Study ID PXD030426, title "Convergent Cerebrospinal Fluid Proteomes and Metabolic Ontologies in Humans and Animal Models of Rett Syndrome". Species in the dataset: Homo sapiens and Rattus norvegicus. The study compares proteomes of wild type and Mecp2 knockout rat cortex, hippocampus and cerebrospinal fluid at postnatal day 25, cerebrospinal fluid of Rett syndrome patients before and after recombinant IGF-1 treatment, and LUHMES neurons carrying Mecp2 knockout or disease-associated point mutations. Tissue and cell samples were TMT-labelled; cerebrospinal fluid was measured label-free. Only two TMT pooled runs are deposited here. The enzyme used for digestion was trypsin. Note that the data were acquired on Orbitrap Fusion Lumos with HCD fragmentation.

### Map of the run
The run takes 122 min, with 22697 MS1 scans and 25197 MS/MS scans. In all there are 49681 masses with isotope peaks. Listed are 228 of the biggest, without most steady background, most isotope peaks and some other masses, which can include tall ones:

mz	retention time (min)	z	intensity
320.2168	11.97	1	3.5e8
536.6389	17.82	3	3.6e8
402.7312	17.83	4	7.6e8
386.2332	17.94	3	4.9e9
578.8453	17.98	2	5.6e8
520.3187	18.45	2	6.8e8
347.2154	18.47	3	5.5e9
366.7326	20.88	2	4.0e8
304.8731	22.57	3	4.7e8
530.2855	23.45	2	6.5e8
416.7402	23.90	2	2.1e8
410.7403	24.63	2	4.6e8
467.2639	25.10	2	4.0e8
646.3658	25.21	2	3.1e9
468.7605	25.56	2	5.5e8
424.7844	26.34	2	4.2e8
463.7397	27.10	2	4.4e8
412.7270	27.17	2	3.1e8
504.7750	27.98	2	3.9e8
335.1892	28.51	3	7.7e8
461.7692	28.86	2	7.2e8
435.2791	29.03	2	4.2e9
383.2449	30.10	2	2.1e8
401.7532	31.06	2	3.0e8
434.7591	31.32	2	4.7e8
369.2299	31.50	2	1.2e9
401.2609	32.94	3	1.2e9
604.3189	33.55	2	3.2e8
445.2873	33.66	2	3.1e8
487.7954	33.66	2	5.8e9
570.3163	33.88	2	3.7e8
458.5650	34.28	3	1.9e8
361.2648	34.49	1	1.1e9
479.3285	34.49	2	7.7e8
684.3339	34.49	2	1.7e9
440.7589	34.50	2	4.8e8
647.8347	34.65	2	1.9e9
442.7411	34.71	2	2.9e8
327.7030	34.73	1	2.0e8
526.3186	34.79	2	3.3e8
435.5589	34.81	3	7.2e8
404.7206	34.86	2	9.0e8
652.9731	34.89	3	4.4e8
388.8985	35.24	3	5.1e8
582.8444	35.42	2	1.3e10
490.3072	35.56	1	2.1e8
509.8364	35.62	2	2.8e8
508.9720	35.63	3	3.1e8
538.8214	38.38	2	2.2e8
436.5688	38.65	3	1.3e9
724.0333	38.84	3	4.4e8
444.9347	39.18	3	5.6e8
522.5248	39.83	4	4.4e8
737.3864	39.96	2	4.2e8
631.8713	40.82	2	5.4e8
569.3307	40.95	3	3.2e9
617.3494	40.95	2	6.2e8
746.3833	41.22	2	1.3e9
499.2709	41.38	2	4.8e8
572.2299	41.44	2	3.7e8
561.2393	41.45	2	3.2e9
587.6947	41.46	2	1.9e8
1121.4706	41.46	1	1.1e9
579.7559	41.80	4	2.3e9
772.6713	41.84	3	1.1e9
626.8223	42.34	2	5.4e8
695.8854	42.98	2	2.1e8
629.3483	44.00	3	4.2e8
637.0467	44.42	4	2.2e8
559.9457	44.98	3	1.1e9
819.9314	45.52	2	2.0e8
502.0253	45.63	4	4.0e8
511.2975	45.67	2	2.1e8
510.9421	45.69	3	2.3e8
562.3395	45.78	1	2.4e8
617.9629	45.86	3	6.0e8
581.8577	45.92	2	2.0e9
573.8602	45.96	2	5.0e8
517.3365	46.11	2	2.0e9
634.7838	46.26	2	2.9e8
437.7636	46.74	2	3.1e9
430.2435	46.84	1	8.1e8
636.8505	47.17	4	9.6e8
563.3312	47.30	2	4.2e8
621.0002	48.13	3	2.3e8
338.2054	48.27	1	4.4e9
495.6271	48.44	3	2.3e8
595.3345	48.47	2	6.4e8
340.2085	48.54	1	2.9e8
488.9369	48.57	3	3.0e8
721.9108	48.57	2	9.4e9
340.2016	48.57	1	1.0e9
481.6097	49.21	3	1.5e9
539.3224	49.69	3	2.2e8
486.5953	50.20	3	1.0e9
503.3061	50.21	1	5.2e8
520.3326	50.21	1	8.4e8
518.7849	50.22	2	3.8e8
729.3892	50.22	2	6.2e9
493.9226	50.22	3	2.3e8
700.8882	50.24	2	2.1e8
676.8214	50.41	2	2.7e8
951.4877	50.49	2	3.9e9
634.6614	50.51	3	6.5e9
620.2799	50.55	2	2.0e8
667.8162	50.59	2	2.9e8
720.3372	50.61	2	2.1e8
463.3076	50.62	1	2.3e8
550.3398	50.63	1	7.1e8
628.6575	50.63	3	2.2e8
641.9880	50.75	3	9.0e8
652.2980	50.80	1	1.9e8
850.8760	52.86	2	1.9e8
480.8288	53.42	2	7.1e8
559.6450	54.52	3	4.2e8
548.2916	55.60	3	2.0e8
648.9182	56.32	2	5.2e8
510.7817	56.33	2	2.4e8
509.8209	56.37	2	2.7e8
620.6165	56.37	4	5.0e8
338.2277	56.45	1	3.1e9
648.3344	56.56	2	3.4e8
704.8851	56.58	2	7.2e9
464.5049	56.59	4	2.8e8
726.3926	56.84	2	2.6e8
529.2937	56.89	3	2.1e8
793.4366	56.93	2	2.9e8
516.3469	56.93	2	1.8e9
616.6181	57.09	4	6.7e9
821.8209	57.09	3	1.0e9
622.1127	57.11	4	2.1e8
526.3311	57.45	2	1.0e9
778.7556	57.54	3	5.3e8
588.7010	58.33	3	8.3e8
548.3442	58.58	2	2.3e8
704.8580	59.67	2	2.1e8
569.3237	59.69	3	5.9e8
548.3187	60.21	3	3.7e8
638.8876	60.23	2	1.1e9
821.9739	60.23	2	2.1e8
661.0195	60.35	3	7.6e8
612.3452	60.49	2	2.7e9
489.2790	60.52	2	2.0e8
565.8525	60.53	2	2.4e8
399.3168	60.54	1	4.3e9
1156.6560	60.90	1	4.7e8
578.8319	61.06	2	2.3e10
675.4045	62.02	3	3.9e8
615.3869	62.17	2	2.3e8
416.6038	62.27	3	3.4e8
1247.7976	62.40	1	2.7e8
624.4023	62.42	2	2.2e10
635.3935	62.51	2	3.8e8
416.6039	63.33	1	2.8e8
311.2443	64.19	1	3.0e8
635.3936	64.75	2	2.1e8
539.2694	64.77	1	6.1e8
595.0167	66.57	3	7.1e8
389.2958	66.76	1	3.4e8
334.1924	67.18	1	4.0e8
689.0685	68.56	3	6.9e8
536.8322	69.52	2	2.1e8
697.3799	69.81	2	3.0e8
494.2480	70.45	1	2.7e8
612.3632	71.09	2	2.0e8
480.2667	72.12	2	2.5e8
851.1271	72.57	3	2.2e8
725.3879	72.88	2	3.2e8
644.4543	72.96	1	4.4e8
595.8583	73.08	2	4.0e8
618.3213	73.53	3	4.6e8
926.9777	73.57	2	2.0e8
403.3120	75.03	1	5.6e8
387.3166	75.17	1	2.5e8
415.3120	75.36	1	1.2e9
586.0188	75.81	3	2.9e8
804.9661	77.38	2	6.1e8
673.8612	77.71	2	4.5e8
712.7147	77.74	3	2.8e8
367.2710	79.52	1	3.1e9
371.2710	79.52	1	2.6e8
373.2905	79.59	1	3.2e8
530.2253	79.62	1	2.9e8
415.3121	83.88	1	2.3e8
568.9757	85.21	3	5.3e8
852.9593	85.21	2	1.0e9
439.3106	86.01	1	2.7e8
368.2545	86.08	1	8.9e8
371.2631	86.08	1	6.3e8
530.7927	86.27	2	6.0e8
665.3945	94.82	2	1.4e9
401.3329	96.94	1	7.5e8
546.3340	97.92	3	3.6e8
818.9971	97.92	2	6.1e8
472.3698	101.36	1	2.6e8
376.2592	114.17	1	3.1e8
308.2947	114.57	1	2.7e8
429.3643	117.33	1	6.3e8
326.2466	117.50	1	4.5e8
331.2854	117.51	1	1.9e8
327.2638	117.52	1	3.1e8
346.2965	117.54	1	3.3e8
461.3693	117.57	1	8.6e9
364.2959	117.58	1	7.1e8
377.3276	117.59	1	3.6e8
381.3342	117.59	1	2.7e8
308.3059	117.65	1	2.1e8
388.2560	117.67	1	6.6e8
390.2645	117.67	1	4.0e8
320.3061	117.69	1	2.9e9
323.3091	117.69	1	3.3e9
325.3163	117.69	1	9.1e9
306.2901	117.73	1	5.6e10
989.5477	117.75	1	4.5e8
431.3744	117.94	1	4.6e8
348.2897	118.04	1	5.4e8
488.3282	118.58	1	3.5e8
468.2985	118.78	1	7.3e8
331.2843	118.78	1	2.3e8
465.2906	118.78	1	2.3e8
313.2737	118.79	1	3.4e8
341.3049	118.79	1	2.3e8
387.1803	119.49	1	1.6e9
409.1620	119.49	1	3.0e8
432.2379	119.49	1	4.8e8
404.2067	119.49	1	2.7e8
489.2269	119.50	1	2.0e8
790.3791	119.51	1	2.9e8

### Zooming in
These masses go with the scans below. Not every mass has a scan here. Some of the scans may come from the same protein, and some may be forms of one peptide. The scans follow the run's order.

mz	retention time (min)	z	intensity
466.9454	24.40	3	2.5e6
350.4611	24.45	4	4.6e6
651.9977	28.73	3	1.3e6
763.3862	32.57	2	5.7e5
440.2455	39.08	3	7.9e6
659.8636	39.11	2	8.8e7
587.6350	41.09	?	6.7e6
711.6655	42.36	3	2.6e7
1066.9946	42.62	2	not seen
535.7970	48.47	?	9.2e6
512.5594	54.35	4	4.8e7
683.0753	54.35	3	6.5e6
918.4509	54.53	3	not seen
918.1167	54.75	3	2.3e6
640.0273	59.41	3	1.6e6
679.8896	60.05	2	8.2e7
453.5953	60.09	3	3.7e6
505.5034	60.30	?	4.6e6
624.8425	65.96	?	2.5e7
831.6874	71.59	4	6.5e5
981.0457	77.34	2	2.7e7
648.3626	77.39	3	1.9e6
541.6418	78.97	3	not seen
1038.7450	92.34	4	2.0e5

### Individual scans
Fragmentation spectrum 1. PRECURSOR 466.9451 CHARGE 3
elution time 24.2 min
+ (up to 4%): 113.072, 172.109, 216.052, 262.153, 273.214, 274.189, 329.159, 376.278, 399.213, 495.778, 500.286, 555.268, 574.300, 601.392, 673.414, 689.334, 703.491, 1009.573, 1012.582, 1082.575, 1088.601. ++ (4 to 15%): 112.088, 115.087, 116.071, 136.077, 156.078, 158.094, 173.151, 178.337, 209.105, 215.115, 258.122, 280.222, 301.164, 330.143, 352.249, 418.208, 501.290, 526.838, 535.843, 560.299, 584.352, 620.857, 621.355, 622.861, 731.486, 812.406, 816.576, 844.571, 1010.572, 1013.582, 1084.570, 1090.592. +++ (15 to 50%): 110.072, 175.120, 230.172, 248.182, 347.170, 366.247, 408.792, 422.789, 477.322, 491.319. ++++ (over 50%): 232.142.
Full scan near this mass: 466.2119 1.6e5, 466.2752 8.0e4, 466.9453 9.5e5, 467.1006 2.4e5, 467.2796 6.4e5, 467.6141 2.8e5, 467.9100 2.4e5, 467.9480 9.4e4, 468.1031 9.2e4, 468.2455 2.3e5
Putative peptide: [TMT6plex]-K[TMT6plex]GSLHAN[Deamidated]GR
Confidence in the match: 99%
Other candidates: n/a
Peak labels: 110.072 immonium H; 112.088 immonium R-NH3; 158.094 y1-NH3; 175.120 y1; 209.105 int. HA; 215.115 y2-NH3; 230.172 cleaved tag; 232.142 y2; 329.159 y3-H2O; 330.143 y3-NH3; 347.170 y3; 366.247 b3²⁺; 418.208 y4; 422.789 b4²⁺; 491.319 b5²⁺; 526.838 b6²⁺; 555.268 y5; 584.352 b7²⁺; 703.491 a3; 731.486 b3; 812.406 y8; 816.576 a4; 844.571 b4

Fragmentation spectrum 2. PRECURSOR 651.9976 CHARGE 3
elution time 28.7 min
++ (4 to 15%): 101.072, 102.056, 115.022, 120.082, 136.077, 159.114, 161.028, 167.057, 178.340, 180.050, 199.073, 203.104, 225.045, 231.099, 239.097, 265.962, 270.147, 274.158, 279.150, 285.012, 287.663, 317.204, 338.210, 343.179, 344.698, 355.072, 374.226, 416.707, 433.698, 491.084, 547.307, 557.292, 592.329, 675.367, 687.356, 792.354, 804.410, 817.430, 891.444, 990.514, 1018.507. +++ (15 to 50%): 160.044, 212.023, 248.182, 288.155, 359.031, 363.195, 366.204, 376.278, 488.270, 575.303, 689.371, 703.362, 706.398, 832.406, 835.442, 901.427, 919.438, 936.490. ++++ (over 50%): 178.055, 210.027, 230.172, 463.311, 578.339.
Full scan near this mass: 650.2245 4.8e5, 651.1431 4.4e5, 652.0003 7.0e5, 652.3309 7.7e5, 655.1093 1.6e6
Putative peptide: [TMT6plex]-SGNSQESVTEQDSK[TMT6plex]
Confidence in the match: 99%
Other candidates: n/a
Peak labels: 101.072 immonium Q; 102.056 immonium E; 203.104 int. TE-CO; 230.172 cleaved tag; 231.099 int. TE; 270.147 int. SVT-H2O; 288.155 int. SVT; 317.204 b1; 344.698 y4-H2O²⁺; 374.226 b2; 376.278 y1; 463.311 y2; 488.270 b3; 547.307 a4; 557.292 b4-H2O; 575.303 b4; 578.339 y3; 675.367 a5; 689.371 y4-NH3; 703.362 b5; 706.398 y4; 804.410 a6; 817.430 y5-H2O; 832.406 b6; 835.442 y5; 891.444 a7; 901.427 b7-H2O; 919.438 b7; 936.490 y6; 990.514 a8; 1018.507 b8

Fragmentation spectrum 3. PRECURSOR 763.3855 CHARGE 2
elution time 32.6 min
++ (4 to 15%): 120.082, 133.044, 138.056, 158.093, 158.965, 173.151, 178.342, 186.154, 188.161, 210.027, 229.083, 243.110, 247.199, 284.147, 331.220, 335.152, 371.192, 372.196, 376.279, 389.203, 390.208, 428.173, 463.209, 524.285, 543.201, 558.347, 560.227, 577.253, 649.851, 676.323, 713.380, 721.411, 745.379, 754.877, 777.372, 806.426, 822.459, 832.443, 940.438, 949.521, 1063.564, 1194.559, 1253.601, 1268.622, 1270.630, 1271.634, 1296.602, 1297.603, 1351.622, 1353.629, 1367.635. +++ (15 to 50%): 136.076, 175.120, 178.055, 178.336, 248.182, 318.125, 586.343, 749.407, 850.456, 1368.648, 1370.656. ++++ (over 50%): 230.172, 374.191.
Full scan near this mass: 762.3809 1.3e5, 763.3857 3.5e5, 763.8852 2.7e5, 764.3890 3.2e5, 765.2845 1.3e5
Putative peptide: [TMT6plex]-QK[Succinyl]YTVNQC[Carbamidomethyl]R
Confidence in the match: 90%
Other candidates: n/a
Peak labels: 133.044 immonium C(cam); 136.076 immonium Y; 158.093 y1-NH3; 175.120 y1; 230.172 cleaved tag; 318.125 y2-NH3; 335.152 y2; 463.209 y3; 558.347 a2; 560.227 y4-NH3; 577.253 y4; 586.343 b2; 676.323 y5; 721.411 a3; 749.407 b3; 754.877 p-NH3²⁺; 777.372 y6; 822.459 a4; 832.443 b4-H2O; 850.456 b4; 940.438 y7; 949.521 b5; 1063.564 b6

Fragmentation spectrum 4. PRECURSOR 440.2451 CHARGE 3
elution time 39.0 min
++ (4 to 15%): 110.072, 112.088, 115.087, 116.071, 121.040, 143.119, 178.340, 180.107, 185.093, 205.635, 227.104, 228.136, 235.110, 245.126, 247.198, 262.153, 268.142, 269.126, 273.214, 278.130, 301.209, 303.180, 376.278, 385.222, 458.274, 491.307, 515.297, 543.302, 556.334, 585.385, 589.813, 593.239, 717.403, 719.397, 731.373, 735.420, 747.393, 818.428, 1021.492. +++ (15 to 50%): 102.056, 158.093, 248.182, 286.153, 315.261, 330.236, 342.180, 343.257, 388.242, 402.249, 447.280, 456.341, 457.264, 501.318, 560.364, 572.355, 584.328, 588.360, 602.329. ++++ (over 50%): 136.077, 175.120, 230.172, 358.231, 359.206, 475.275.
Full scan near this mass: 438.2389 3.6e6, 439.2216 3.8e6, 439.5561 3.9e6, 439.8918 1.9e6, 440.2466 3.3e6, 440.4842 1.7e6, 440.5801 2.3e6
Putative peptide: [TMT6plex]-ASSLESGVPSR
Confidence in the match: 99%
Other candidates: n/a
Peak labels: 102.056 immonium E; 112.088 immonium R-NH3; 158.093 y1-NH3; 175.120 y1; 180.107 y3²⁺; 230.172 cleaved tag; 245.126 y2-NH3; 262.153 y2; 273.214 a1; 301.209 b1; 342.180 y3-NH3; 359.206 y3; 388.242 b2; 447.280 a3; 457.264 b3-H2O; 458.274 y4; 475.275 b3; 515.297 y5; 560.364 a4; 588.360 b4; 602.329 y6; 717.403 b5; 731.373 y7

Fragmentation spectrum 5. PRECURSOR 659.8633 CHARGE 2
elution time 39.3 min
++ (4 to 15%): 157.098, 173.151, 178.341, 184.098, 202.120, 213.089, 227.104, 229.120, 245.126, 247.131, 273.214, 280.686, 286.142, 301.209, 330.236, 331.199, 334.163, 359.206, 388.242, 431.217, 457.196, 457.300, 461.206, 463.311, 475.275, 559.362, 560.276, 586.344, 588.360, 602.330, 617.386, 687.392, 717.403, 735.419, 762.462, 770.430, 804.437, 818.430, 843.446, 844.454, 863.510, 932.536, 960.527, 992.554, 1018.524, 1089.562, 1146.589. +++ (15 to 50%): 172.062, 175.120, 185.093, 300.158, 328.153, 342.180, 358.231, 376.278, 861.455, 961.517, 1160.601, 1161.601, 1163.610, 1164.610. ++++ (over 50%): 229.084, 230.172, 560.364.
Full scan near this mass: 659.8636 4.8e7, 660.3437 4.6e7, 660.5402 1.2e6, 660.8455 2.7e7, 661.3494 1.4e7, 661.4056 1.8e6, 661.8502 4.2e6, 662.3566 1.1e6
Same neutral mass as scan 4, at another charge and at about the same time. The peaks in common include that scan's b1, b2, b3, b4, b5, y1, y3 and y6.
Putative peptide: [TMT6plex]-ASSLESGVPSR
Confidence in the match: 99%
Other candidates: n/a
Peak labels: 175.120 y1; 230.172 cleaved tag; 245.126 y2-NH3; 273.214 a1; 301.209 b1; 342.180 y3-NH3; 359.206 y3; 388.242 b2; 475.275 b3; 560.364 a4; 588.360 b4; 602.330 y6; 717.403 b5; 804.437 b6; 843.446 b7-H2O; 844.454 y8; 861.455 b7; 932.536 a8; 960.527 b8; 1018.524 y10

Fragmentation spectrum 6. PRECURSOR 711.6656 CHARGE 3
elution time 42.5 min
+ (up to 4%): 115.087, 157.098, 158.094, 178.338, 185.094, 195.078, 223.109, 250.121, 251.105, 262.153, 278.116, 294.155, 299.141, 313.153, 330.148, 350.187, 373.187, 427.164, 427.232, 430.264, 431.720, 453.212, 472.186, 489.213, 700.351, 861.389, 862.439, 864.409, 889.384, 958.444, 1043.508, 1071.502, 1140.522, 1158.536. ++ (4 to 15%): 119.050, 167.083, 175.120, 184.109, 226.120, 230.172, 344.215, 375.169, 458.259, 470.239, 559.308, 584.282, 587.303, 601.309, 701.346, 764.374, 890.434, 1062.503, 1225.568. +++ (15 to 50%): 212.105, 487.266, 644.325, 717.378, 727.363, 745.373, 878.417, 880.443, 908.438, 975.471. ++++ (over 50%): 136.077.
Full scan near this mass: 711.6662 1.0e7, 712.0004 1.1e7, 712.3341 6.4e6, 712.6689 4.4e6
Putative peptide: [TMT6plex]-NNEGTYYSPNYNPQSR
Confidence in the match: 99%
Other candidates: n/a
Peak labels: 136.077 immonium Y; 157.098 int. SP-CO; 158.094 y1-NH3; 167.083 int. SP-H2O; 175.120 y1; 184.109 int. PN-CO; 185.094 int. SP; 212.105 int. PN; 223.109 int. YS-CO; 226.120 int. PQ; 230.172 cleaved tag; 250.121 int. NY-CO; 251.105 int. YS; 262.153 y2; 278.116 int. NY; 313.153 int. PQS; 344.215 b1; 373.187 y3-NH3; 375.169 int. PNY; 430.264 a2; 458.259 b2; 470.239 y4-NH3; 487.266 y4; 489.213 int. PNYN; 559.308 a3; 584.282 y5-NH3; 587.303 b3; 601.309 y5; 644.325 b4; 717.378 a5; 727.363 b5-H2O; 745.373 b5; 764.374 y6; 861.389 y7-NH3; 878.417 y7; 880.443 a6; 890.434 b6-H2O; 908.438 b6; 958.444 y8-NH3; 975.471 y8; 1043.508 a7; 1062.503 y9; 1071.502 b7; 1140.522 b8-H2O; 1158.536 b8; 1225.568 y10

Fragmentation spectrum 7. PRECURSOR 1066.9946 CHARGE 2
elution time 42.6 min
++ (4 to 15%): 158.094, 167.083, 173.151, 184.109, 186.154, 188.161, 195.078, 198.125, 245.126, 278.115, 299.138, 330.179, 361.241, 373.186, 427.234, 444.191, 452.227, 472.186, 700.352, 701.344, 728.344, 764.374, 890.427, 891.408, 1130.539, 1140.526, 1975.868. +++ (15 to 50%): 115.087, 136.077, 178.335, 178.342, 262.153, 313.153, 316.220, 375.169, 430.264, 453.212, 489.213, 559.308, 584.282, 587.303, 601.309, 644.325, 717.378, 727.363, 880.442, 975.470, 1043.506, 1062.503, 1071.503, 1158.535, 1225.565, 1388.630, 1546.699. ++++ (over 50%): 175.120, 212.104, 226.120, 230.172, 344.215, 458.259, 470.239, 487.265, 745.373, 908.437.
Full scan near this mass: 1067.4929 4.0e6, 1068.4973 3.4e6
Same neutral mass as scan 6, in a different charge state and at about the same time. Recurring here: scan 6's y1, y2, y4, y5, y6, y8, y9 and y10.
Putative peptide: [TMT6plex]-NNEGTYYSPNYNPQSR
Confidence in the match: 99%
Other candidates: n/a
Peak labels: 136.077 immonium Y; 158.094 y1-NH3; 175.120 y1; 184.109 int. PN-CO; 198.125 int. PQ-CO; 212.104 int. PN; 226.120 int. PQ; 230.172 cleaved tag; 245.126 y2-NH3; 262.153 y2; 278.115 int. NY; 299.138 int. SPN; 313.153 int. PQS; 316.220 a1; 344.215 b1; 373.186 y3-NH3; 375.169 int. PNY; 430.264 a2; 458.259 b2; 470.239 y4-NH3; 487.265 y4; 489.213 int. PNYN; 559.308 a3; 584.282 y5-NH3; 587.303 b3; 601.309 y5; 644.325 b4; 717.378 a5; 727.363 b5-H2O; 728.344 b5-NH3; 745.373 b5; 764.374 y6; 880.442 a6; 890.427 b6-H2O; 891.408 b6-NH3; 908.437 b6; 975.470 y8; 1043.506 a7; 1062.503 y9; 1071.503 b7; 1130.539 a8; 1140.526 b8-H2O; 1158.535 b8; 1225.565 y10; 1388.630 y11; 1546.699 y13

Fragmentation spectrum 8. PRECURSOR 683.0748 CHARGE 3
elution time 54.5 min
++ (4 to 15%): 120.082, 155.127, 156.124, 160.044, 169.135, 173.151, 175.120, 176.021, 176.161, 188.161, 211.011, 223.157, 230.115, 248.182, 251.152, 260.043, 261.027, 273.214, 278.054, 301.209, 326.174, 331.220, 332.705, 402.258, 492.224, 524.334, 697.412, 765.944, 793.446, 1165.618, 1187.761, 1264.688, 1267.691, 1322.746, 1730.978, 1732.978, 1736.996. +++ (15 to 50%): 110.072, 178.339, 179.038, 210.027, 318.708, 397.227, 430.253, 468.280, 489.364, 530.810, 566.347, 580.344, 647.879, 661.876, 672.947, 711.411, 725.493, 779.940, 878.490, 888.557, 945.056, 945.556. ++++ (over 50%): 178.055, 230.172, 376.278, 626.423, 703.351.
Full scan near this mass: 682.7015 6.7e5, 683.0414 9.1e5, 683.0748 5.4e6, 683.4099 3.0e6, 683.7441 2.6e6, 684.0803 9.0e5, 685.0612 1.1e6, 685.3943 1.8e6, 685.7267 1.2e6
Putative peptide: [TMT6plex]-AETGDK[TMT6plex]VYVHLK[TMT6plex]
Confidence in the match: 99%
Other candidates: n/a
Peak labels: 110.072 immonium H; 230.172 cleaved tag; 273.214 a1; 301.209 b1; 376.278 y1; 402.258 a2; 430.253 b2; 489.364 y2; 530.810 b6²⁺; 580.344 b7²⁺; 626.423 y3; 661.876 b8²⁺; 672.947 y7²⁺; 703.351 b5; 711.411 b9²⁺; 725.493 y4; 779.940 b10²⁺; 888.557 y5; 1322.746 b8

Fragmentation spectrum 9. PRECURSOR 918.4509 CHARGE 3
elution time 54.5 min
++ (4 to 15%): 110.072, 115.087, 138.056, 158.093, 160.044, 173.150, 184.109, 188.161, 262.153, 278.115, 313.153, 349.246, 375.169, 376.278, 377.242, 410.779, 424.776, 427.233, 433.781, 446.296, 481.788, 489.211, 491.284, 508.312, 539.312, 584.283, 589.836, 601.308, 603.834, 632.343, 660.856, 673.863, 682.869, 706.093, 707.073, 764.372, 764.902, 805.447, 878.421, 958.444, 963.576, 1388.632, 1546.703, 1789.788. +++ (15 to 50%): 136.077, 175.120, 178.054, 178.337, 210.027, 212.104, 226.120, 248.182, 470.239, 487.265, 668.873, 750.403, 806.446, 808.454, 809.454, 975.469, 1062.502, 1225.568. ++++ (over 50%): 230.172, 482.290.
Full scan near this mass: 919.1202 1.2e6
Putative peptide: [TMT6plex]-FNK[TMT6plex]N[Deamidated]NEGTYYSPNYNPQSR with an M+1 precursor
Confidence in the match: 90%
Other candidates: n/a
Peak labels: 136.077 immonium Y; 158.093 y1-NH3; 175.120 y1; 184.109 int. PN-CO; 212.104 int. PN; 226.120 int. PQ; 230.172 cleaved tag; 262.153 y2; 278.115 int. NY; 313.153 int. PQS; 349.246 a1; 375.169 int. PNY; 377.242 b1; 424.776 b3²⁺; 470.239 y4-NH3; 482.290 b4²⁺; 487.265 y4; 489.211 int. PNYN; 491.284 b2; 539.312 b5²⁺; 584.283 y5-NH3; 601.308 y5; 603.834 b6²⁺; 632.343 b7²⁺; 673.863 b8-H2O²⁺; 682.869 b8²⁺; 764.372 y6; 878.421 y7; 958.444 y8-NH3; 963.576 b4; 975.469 y8; 1062.502 y9; 1225.568 y10; 1388.632 y11; 1546.703 y13; 1789.788 y15

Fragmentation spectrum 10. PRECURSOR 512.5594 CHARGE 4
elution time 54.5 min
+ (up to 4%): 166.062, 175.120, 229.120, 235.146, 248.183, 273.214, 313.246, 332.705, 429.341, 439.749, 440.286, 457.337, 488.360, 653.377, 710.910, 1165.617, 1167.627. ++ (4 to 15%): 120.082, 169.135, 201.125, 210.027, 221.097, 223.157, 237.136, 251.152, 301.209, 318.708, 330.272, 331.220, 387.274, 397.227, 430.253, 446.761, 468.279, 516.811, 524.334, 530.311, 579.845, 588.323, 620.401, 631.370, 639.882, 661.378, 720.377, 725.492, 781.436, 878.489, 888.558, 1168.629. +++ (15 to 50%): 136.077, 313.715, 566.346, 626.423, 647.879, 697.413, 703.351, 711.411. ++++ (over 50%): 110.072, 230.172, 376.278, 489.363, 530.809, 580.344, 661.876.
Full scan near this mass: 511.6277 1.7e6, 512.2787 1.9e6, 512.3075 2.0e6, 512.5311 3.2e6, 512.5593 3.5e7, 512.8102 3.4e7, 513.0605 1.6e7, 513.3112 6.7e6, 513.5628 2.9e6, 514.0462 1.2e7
Same neutral mass as scan 8, in a different charge state and at about the same time. Shared peaks include scan 8's b7²⁺, b8²⁺, b9²⁺, y1, y2, y3, y4 and y5.
Putative peptide: [TMT6plex]-AETGDK[TMT6plex]VYVHLK[TMT6plex]
Confidence in the match: 99%
Other candidates: n/a
Peak labels: 110.072 immonium H; 136.077 immonium Y; 223.157 int. HL-CO; 230.172 cleaved tag; 237.136 int. VH; 251.152 int. HL; 273.214 a1; 301.209 b1; 313.715 y3²⁺; 376.278 y1; 429.341 int. K[TMT6plex]V-CO; 430.253 b2; 457.337 int. K[TMT6plex]V; 489.363 y2; 530.809 b6²⁺; 580.344 b7²⁺; 588.323 b4; 620.401 int. K[TMT6plex]VY; 626.423 y3; 631.370 int. TGDK[TMT6plex]; 661.876 b8²⁺; 703.351 b5; 711.411 b9²⁺; 725.492 y4; 888.558 y5

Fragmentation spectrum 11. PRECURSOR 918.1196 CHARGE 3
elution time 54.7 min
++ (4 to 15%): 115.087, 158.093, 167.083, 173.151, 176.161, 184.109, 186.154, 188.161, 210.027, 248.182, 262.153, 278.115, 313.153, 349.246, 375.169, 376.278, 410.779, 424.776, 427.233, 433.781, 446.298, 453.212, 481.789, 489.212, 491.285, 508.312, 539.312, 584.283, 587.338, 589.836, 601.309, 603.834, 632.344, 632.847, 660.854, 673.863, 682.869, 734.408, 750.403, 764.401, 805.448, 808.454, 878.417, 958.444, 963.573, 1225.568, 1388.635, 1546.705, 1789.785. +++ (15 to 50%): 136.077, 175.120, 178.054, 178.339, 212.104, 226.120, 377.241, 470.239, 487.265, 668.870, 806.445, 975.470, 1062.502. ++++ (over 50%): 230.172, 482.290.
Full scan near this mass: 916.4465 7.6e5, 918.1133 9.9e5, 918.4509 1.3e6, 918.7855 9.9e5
Against scan 6, the neutral mass is about 619.36 Da heavier. The peaks in common include that scan's y1, y2, y4, y5, y7, y8, y9 and y10. Moved by the same mass: that scan's b1 to 963.573 (b4 here).
Putative peptide: [TMT6plex]-FNK[TMT6plex]N[Deamidated]NEGTYYSPNYNPQSR
Confidence in the match: 99%
Other candidates: n/a
Peak labels: 136.077 immonium Y; 158.093 y1-NH3; 175.120 y1; 184.109 int. PN-CO; 212.104 int. PN; 226.120 int. PQ; 230.172 cleaved tag; 262.153 y2; 278.115 int. NY; 313.153 int. PQS; 349.246 a1; 375.169 int. PNY; 377.241 b1; 424.776 b3²⁺; 470.239 y4-NH3; 482.290 b4²⁺; 487.265 y4; 489.212 int. PNYN; 491.285 b2; 539.312 b5²⁺; 584.283 y5-NH3; 587.338 int. NK[TMT6plex]N[Deamidated]; 601.309 y5; 603.834 b6²⁺; 632.344 b7²⁺; 632.847 b7²⁺+i; 673.863 b8-H2O²⁺; 682.869 b8²⁺; 764.401 b9²⁺; 878.417 y7; 958.444 y8-NH3; 963.573 b4; 975.470 y8; 1062.502 y9; 1225.568 y10; 1388.635 y11; 1546.705 y13; 1789.785 y15

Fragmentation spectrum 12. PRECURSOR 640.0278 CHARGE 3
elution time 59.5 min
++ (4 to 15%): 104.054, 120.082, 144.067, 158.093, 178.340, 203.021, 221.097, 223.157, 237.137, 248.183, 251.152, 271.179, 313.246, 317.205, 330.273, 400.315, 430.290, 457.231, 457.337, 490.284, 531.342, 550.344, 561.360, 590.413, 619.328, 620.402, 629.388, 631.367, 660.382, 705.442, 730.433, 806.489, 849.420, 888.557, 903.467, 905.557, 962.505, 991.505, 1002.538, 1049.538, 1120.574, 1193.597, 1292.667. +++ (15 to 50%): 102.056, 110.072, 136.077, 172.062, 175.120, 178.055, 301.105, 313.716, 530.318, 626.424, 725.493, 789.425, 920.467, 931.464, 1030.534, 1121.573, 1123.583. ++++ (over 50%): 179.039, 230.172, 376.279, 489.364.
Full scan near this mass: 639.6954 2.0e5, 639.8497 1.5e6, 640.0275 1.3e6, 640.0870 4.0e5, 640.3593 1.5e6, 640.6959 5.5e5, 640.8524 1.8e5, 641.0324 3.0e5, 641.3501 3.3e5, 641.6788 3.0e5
Relative to scan 8, this peptide measures about 129.14 Da lighter. Recurring here: that scan's y1, y2, y3, y4 and y5. Moved by the same mass: that scan's b8 to 1193.597.
Putative peptide: [TMT6plex]-AETGDK[Succinyl]VYVHLK[TMT6plex]
Confidence in the match: 85%
Other candidates: n/a
Peak labels: 102.056 immonium E; 110.072 immonium H; 136.077 immonium Y; 230.172 cleaved tag; 313.716 y3²⁺; 376.279 y1; 457.231 b6-H2O²⁺; 489.364 y2; 626.424 y3; 725.493 y4; 888.557 y5; 903.467 a6; 931.464 b6; 1002.538 a7; 1030.534 b7; 1193.597 b8; 1292.667 b9

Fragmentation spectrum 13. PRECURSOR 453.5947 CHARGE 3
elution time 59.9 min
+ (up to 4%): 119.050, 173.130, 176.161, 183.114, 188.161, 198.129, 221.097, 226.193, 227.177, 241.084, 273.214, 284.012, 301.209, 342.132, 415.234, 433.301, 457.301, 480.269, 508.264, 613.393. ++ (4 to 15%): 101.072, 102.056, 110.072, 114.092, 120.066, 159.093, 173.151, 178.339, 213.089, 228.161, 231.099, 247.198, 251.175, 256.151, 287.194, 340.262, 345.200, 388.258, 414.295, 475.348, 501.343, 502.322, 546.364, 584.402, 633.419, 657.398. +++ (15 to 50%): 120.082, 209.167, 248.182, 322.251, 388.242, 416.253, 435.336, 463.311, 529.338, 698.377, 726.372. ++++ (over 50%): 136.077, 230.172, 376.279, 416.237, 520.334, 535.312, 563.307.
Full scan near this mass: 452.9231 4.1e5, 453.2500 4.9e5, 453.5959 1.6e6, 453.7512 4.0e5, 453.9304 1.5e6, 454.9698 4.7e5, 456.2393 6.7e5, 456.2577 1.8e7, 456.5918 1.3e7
Putative peptide: [TMT6plex]-GEFYIGSK[TMT6plex]
Confidence in the match: 99%
Other candidates: n/a
Peak labels: 102.056 immonium E; 120.082 immonium F; 136.077 immonium Y; 230.172 cleaved tag; 287.194 b1; 376.279 y1; 388.242 a2; 416.237 b2; 463.311 y2; 502.322 y3-H2O; 520.334 y3; 535.312 a3; 563.307 b3; 633.419 y4; 698.377 a4; 726.372 b4

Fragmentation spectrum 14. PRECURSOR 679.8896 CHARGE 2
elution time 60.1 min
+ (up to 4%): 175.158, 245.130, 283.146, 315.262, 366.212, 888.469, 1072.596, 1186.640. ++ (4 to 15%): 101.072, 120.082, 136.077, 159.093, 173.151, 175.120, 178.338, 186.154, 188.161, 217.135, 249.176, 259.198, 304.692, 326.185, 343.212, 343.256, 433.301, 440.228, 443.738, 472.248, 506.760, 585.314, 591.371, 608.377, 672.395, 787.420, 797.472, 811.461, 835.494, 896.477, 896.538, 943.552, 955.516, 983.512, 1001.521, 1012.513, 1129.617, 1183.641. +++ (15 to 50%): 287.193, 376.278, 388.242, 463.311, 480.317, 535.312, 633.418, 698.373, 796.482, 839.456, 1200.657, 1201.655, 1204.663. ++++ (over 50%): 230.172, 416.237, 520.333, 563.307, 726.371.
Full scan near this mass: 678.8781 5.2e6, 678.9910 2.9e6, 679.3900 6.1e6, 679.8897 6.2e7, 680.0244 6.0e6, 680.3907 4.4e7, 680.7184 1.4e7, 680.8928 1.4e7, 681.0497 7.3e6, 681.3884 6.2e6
Same neutral mass as scan 13, at another charge and at about the same time. The peaks in common include that scan's b1, b2, b3, b4, y1, y2, y3 and y4.
Putative peptide: [TMT6plex]-GEFYIGSK[TMT6plex]
Confidence in the match: 99%
Other candidates: n/a
Peak labels: 120.082 immonium F; 136.077 immonium Y; 230.172 cleaved tag; 259.198 a1; 287.193 b1; 376.278 y1; 388.242 a2; 416.237 b2; 463.311 y2; 520.333 y3; 535.312 a3; 563.307 b3; 633.418 y4; 698.373 a4; 726.371 b4; 796.482 y5; 811.461 a5; 839.456 b5; 896.477 b6; 943.552 y6; 955.516 a7; 983.512 b7; 1072.596 y7

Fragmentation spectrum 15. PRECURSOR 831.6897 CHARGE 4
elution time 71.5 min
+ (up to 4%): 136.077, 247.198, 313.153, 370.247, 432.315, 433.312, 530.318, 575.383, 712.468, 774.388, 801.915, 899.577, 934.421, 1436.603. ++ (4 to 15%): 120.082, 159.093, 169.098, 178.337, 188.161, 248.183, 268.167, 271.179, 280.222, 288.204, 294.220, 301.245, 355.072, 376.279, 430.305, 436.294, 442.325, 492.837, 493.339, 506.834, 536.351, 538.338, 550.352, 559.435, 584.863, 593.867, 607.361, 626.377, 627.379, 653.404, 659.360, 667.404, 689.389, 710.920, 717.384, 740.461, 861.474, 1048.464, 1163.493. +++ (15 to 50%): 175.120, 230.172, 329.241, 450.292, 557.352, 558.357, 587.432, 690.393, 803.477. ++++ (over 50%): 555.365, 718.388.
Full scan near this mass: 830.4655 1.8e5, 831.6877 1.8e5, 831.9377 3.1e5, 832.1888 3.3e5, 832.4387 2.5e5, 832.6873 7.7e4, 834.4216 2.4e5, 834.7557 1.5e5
Putative peptide: [TMT6plex]-K[TMT6plex]PSQLSSFSWDNC[Carbamidomethyl]DEGK[TMT6plex]DPAVIR
Confidence in the match: 99%
Other candidates: n/a
Peak labels: 120.082 immonium F; 159.093 immonium W; 175.120 y1; 230.172 cleaved tag; 268.167 int. PAV; 271.179 y2-NH3; 288.204 y2; 294.220 b1²⁺; 313.153 int. PSQ; 370.247 y3-NH3; 450.292 b4²⁺; 506.834 b5²⁺; 530.318 int. GK[TMT6plex]D; 538.338 y5-NH3; 550.352 b6²⁺; 555.365 y5; 559.435 a1; 584.863 b7-H2O²⁺; 587.432 b1; 593.867 b7²⁺; 607.361 y9²⁺; 659.360 int. DEGK[TMT6plex]; 667.404 b8²⁺; 710.920 b9²⁺; 801.915 y12²⁺; 861.474 b11²⁺; 899.577 b4

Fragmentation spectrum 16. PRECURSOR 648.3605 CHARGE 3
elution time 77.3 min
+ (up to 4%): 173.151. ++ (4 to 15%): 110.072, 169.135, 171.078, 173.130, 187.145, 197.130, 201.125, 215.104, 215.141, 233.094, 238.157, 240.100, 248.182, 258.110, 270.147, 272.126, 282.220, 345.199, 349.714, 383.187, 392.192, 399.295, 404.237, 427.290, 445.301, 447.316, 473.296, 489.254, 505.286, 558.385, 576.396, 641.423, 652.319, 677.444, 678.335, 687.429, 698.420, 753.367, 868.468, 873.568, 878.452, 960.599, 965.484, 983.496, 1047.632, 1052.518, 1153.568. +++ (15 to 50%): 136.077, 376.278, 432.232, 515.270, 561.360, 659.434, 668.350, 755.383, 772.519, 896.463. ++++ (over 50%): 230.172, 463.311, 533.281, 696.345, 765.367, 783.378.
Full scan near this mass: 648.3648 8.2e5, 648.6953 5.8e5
Putative peptide: [TMT6plex]-DSTYSLSSTLT[Dehydrated]LSK[TMT6plex]
Confidence in the match: 85%
Other candidates: n/a
Peak labels: 136.077 immonium Y; 169.135 int. LT[Dehydrated]-CO; 173.130 int. SL-CO; 187.145 int. TL-CO; 197.130 int. LT[Dehydrated]; 201.125 int. SL; 215.141 int. TL; 230.172 cleaved tag; 345.199 b1; 376.278 y1; 404.237 a2; 432.232 b2; 445.301 y2-H2O; 463.311 y2; 505.286 a3; 515.270 b3-H2O; 533.281 b3; 558.385 y3-H2O; 576.396 y3; 641.423 y4-H2O; 659.434 y4; 668.350 a4; 678.335 b4-H2O; 696.345 b4; 755.383 a5; 765.367 b5-H2O; 772.519 y5; 783.378 b5; 868.468 a6; 873.568 y6; 878.452 b6-H2O; 896.463 b6; 960.599 y7; 965.484 b7-H2O; 983.496 b7; 1047.632 y8; 1052.518 b8-H2O; 1153.568 b9-H2O

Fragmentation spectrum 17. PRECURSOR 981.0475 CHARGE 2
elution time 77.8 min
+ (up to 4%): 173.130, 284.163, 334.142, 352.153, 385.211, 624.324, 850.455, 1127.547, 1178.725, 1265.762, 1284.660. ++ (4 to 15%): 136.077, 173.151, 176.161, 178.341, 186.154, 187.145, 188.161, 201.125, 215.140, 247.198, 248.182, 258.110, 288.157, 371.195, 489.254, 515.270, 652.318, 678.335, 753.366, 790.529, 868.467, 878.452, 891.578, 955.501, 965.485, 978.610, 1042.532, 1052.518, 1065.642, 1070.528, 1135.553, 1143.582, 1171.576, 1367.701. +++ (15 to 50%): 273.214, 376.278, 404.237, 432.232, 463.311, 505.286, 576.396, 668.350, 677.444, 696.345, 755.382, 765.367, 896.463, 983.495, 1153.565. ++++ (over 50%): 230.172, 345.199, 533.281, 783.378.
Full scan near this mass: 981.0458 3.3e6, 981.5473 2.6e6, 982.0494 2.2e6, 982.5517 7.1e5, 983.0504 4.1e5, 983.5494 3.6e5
Relative to scan 16, the neutral mass is about 18.02 Da heavier. The peaks in common include that scan's b3, b4, b5, b6, b7, y1, y2 and y3. Moved by the same mass: that scan's y4 to 677.444, y5 to 790.529, y6 to 891.578, y7 to 978.610, y8 to 1065.642.
Putative peptide: [TMT6plex]-DSTYSLSSTLTLSK[TMT6plex]
Confidence in the match: 99%
Other candidates: n/a
Peak labels: 136.077 immonium Y; 173.130 int. SL-CO; 187.145 int. TL-CO; 201.125 int. SL; 215.140 int. TL; 230.172 cleaved tag; 288.157 int. SLS; 334.142 int. STY-H2O; 345.199 b1; 352.153 int. STY; 376.278 y1; 404.237 a2; 432.232 b2; 463.311 y2; 505.286 a3; 515.270 b3-H2O; 533.281 b3; 576.396 y3; 668.350 a4; 677.444 y4; 678.335 b4-H2O; 696.345 b4; 755.382 a5; 765.367 b5-H2O; 783.378 b5; 790.529 y5; 868.467 a6; 878.452 b6-H2O; 891.578 y6; 896.463 b6; 955.501 a7; 965.485 b7-H2O; 978.610 y7; 983.495 b7; 1042.532 a8; 1052.518 b8-H2O; 1065.642 y8; 1070.528 b8; 1143.582 a9; 1153.565 b9-H2O; 1171.576 b9; 1178.725 y9; 1265.762 y10; 1284.660 b10; 1367.701 b11-H2O

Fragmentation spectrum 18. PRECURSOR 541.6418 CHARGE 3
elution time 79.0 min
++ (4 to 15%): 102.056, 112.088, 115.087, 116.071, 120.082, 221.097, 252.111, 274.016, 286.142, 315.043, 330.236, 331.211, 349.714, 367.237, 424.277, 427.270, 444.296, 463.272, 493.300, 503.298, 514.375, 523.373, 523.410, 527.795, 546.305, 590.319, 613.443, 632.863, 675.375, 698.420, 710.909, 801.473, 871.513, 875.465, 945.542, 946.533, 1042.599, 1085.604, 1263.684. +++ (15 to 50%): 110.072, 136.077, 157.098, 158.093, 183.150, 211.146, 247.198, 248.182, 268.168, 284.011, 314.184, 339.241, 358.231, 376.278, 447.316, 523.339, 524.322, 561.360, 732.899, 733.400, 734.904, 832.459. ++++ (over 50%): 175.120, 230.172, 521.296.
Putative peptide: [TMT6plex]-GAYPLSIEPIGVR with a sodium ion in place of a proton (+21.982 Da); the site is not settled
Confidence in the match: 90%
Other candidates: n/a
Peak labels: 112.088 immonium R-NH3; 136.077 immonium Y; 158.093 y1-NH3; 175.120 y1; 230.172 cleaved tag; 268.168 int. PIG; 314.184 y3-NH3; 330.236 a2; 331.211 y3; 358.231 b2; 367.237 int. PIGV; 427.270 y4-NH3; 444.296 y4; 493.300 a3; 521.296 b3; 524.322 y5-NH3; 875.465 y8-NH3; 1085.604 y10-NH3

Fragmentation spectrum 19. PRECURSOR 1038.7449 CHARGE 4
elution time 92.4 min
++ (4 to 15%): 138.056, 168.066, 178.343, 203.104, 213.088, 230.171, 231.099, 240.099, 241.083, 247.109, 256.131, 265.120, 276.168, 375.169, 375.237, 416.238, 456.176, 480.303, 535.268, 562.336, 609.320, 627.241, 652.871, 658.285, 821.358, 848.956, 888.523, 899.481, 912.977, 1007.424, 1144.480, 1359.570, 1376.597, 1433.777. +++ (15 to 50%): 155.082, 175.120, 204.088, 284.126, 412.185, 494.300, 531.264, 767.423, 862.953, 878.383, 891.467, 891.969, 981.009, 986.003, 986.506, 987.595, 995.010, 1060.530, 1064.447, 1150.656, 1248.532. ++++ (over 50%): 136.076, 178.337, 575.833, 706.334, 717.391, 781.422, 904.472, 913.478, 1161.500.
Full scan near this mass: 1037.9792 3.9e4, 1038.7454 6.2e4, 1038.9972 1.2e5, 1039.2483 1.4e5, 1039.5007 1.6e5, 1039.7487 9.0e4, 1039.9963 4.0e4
Putative peptide: [TMT6plex]-ADDK[TMT6plex]VYPGEQYTYMLLATEEQSPGEGDGNC[Carbamidomethyl]VTR
Confidence in the match: 99%
Other candidates: n/a
Peak labels: 136.076 immonium Y; 155.082 int. PG; 175.120 y1; 203.104 int. TE-CO; 213.088 int. TE-H2O; 230.171 cleaved tag; 231.099 int. TE; 247.109 int. YT-H2O; 265.120 int. YT; 276.168 y2; 284.126 int. PGE; 375.237 y3; 412.185 int. PGEQ; 416.238 b2; 456.176 int. PGEGD; 494.300 b5²⁺; 531.264 b3; 535.268 y4; 575.833 b6²⁺; 652.871 b8²⁺; 706.334 y6; 717.391 b9²⁺; 781.422 b10²⁺; 821.358 y7; 862.953 b11²⁺; 878.383 y8; 888.523 b4; 904.472 b12-H2O²⁺; 913.478 b12²⁺; 986.003 b13-H2O²⁺; 986.506 b13-H2O²⁺+i; 987.595 b5; 995.010 b13²⁺; 1007.424 y9; 1060.530 b14²⁺; 1064.447 y10; 1144.480 y11-NH3; 1150.656 b6; 1161.500 y11; 1248.532 y12; 1359.570 y13-NH3; 1376.597 y13; 1433.777 b9

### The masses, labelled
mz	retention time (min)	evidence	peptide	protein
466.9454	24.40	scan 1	[TMT6plex]-K[TMT6plex]GSLHAN[Deamidated]GR	CP
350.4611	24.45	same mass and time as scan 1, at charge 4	[TMT6plex]-K[TMT6plex]GSLHAN[Deamidated]GR	CP
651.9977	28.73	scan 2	[TMT6plex]-SGNSQESVTEQDSK[TMT6plex]	Immunoglobulin kappa light chain (P0DOX7) (or a close relative)
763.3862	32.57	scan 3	[TMT6plex]-QK[Succinyl]YTVNQC[Carbamidomethyl]R	CP
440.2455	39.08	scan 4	[TMT6plex]-ASSLESGVPSR	Immunoglobulin kappa light chain (P0DOX7) (or a close relative)
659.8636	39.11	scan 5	[TMT6plex]-ASSLESGVPSR	Immunoglobulin kappa light chain (P0DOX7) (or a close relative)
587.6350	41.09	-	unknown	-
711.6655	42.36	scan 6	[TMT6plex]-NNEGTYYSPNYNPQSR	CP
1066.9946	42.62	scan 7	[TMT6plex]-NNEGTYYSPNYNPQSR	CP
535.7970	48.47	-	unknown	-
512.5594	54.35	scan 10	[TMT6plex]-AETGDK[TMT6plex]VYVHLK[TMT6plex]	CP
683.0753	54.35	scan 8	[TMT6plex]-AETGDK[TMT6plex]VYVHLK[TMT6plex]	CP
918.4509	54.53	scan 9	[TMT6plex]-FNK[TMT6plex]N[Deamidated]NEGTYYSPNYNPQSR with an M+1 precursor	CP
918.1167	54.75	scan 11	[TMT6plex]-FNK[TMT6plex]N[Deamidated]NEGTYYSPNYNPQSR	CP
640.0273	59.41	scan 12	[TMT6plex]-AETGDK[Succinyl]VYVHLK[TMT6plex]	CP
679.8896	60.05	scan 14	[TMT6plex]-GEFYIGSK[TMT6plex]	CP
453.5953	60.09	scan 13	[TMT6plex]-GEFYIGSK[TMT6plex]	CP
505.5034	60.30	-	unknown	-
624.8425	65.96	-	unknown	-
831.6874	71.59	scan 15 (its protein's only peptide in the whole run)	[TMT6plex]-K[TMT6plex]PSQLSSFSWDNC[Carbamidomethyl]DEGK[TMT6plex]DPAVIR	GM2A (rests on one peptide)
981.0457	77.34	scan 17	[TMT6plex]-DSTYSLSSTLTLSK[TMT6plex]	Immunoglobulin kappa light chain (P0DOX7) (or a close relative)
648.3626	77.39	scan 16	[TMT6plex]-DSTYSLSSTLT[Dehydrated]LSK[TMT6plex]	Immunoglobulin kappa light chain (P0DOX7) (or a close relative)
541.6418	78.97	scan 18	[TMT6plex]-GAYPLSIEPIGVR + a sodium ion in place of a proton (+21.982 Da) (site open)	CP
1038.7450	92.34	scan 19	[TMT6plex]-ADDK[TMT6plex]VYPGEQYTYMLLATEEQSPGEGDGNC[Carbamidomethyl]VTR	CP

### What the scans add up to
- Scans 1, 3, 6, 7, 8, 9, 10, 11, 12, 13, 14, 18 and 19: 8 peptides of Ceruloplasmin (CP, P00450, Homo sapiens). These scans cover residues 99-110, 145-177, 469-500, 562-570, 711-719 and 771-778 of its 1065 residues.
- Scans 2, 4, 5, 16 and 17: 3 peptides of Immunoglobulin kappa light chain (P0DOX7, Homo sapiens). These scans cover residues 51-61 and 156-183 of its 214 residues. Each could also come from a close relative.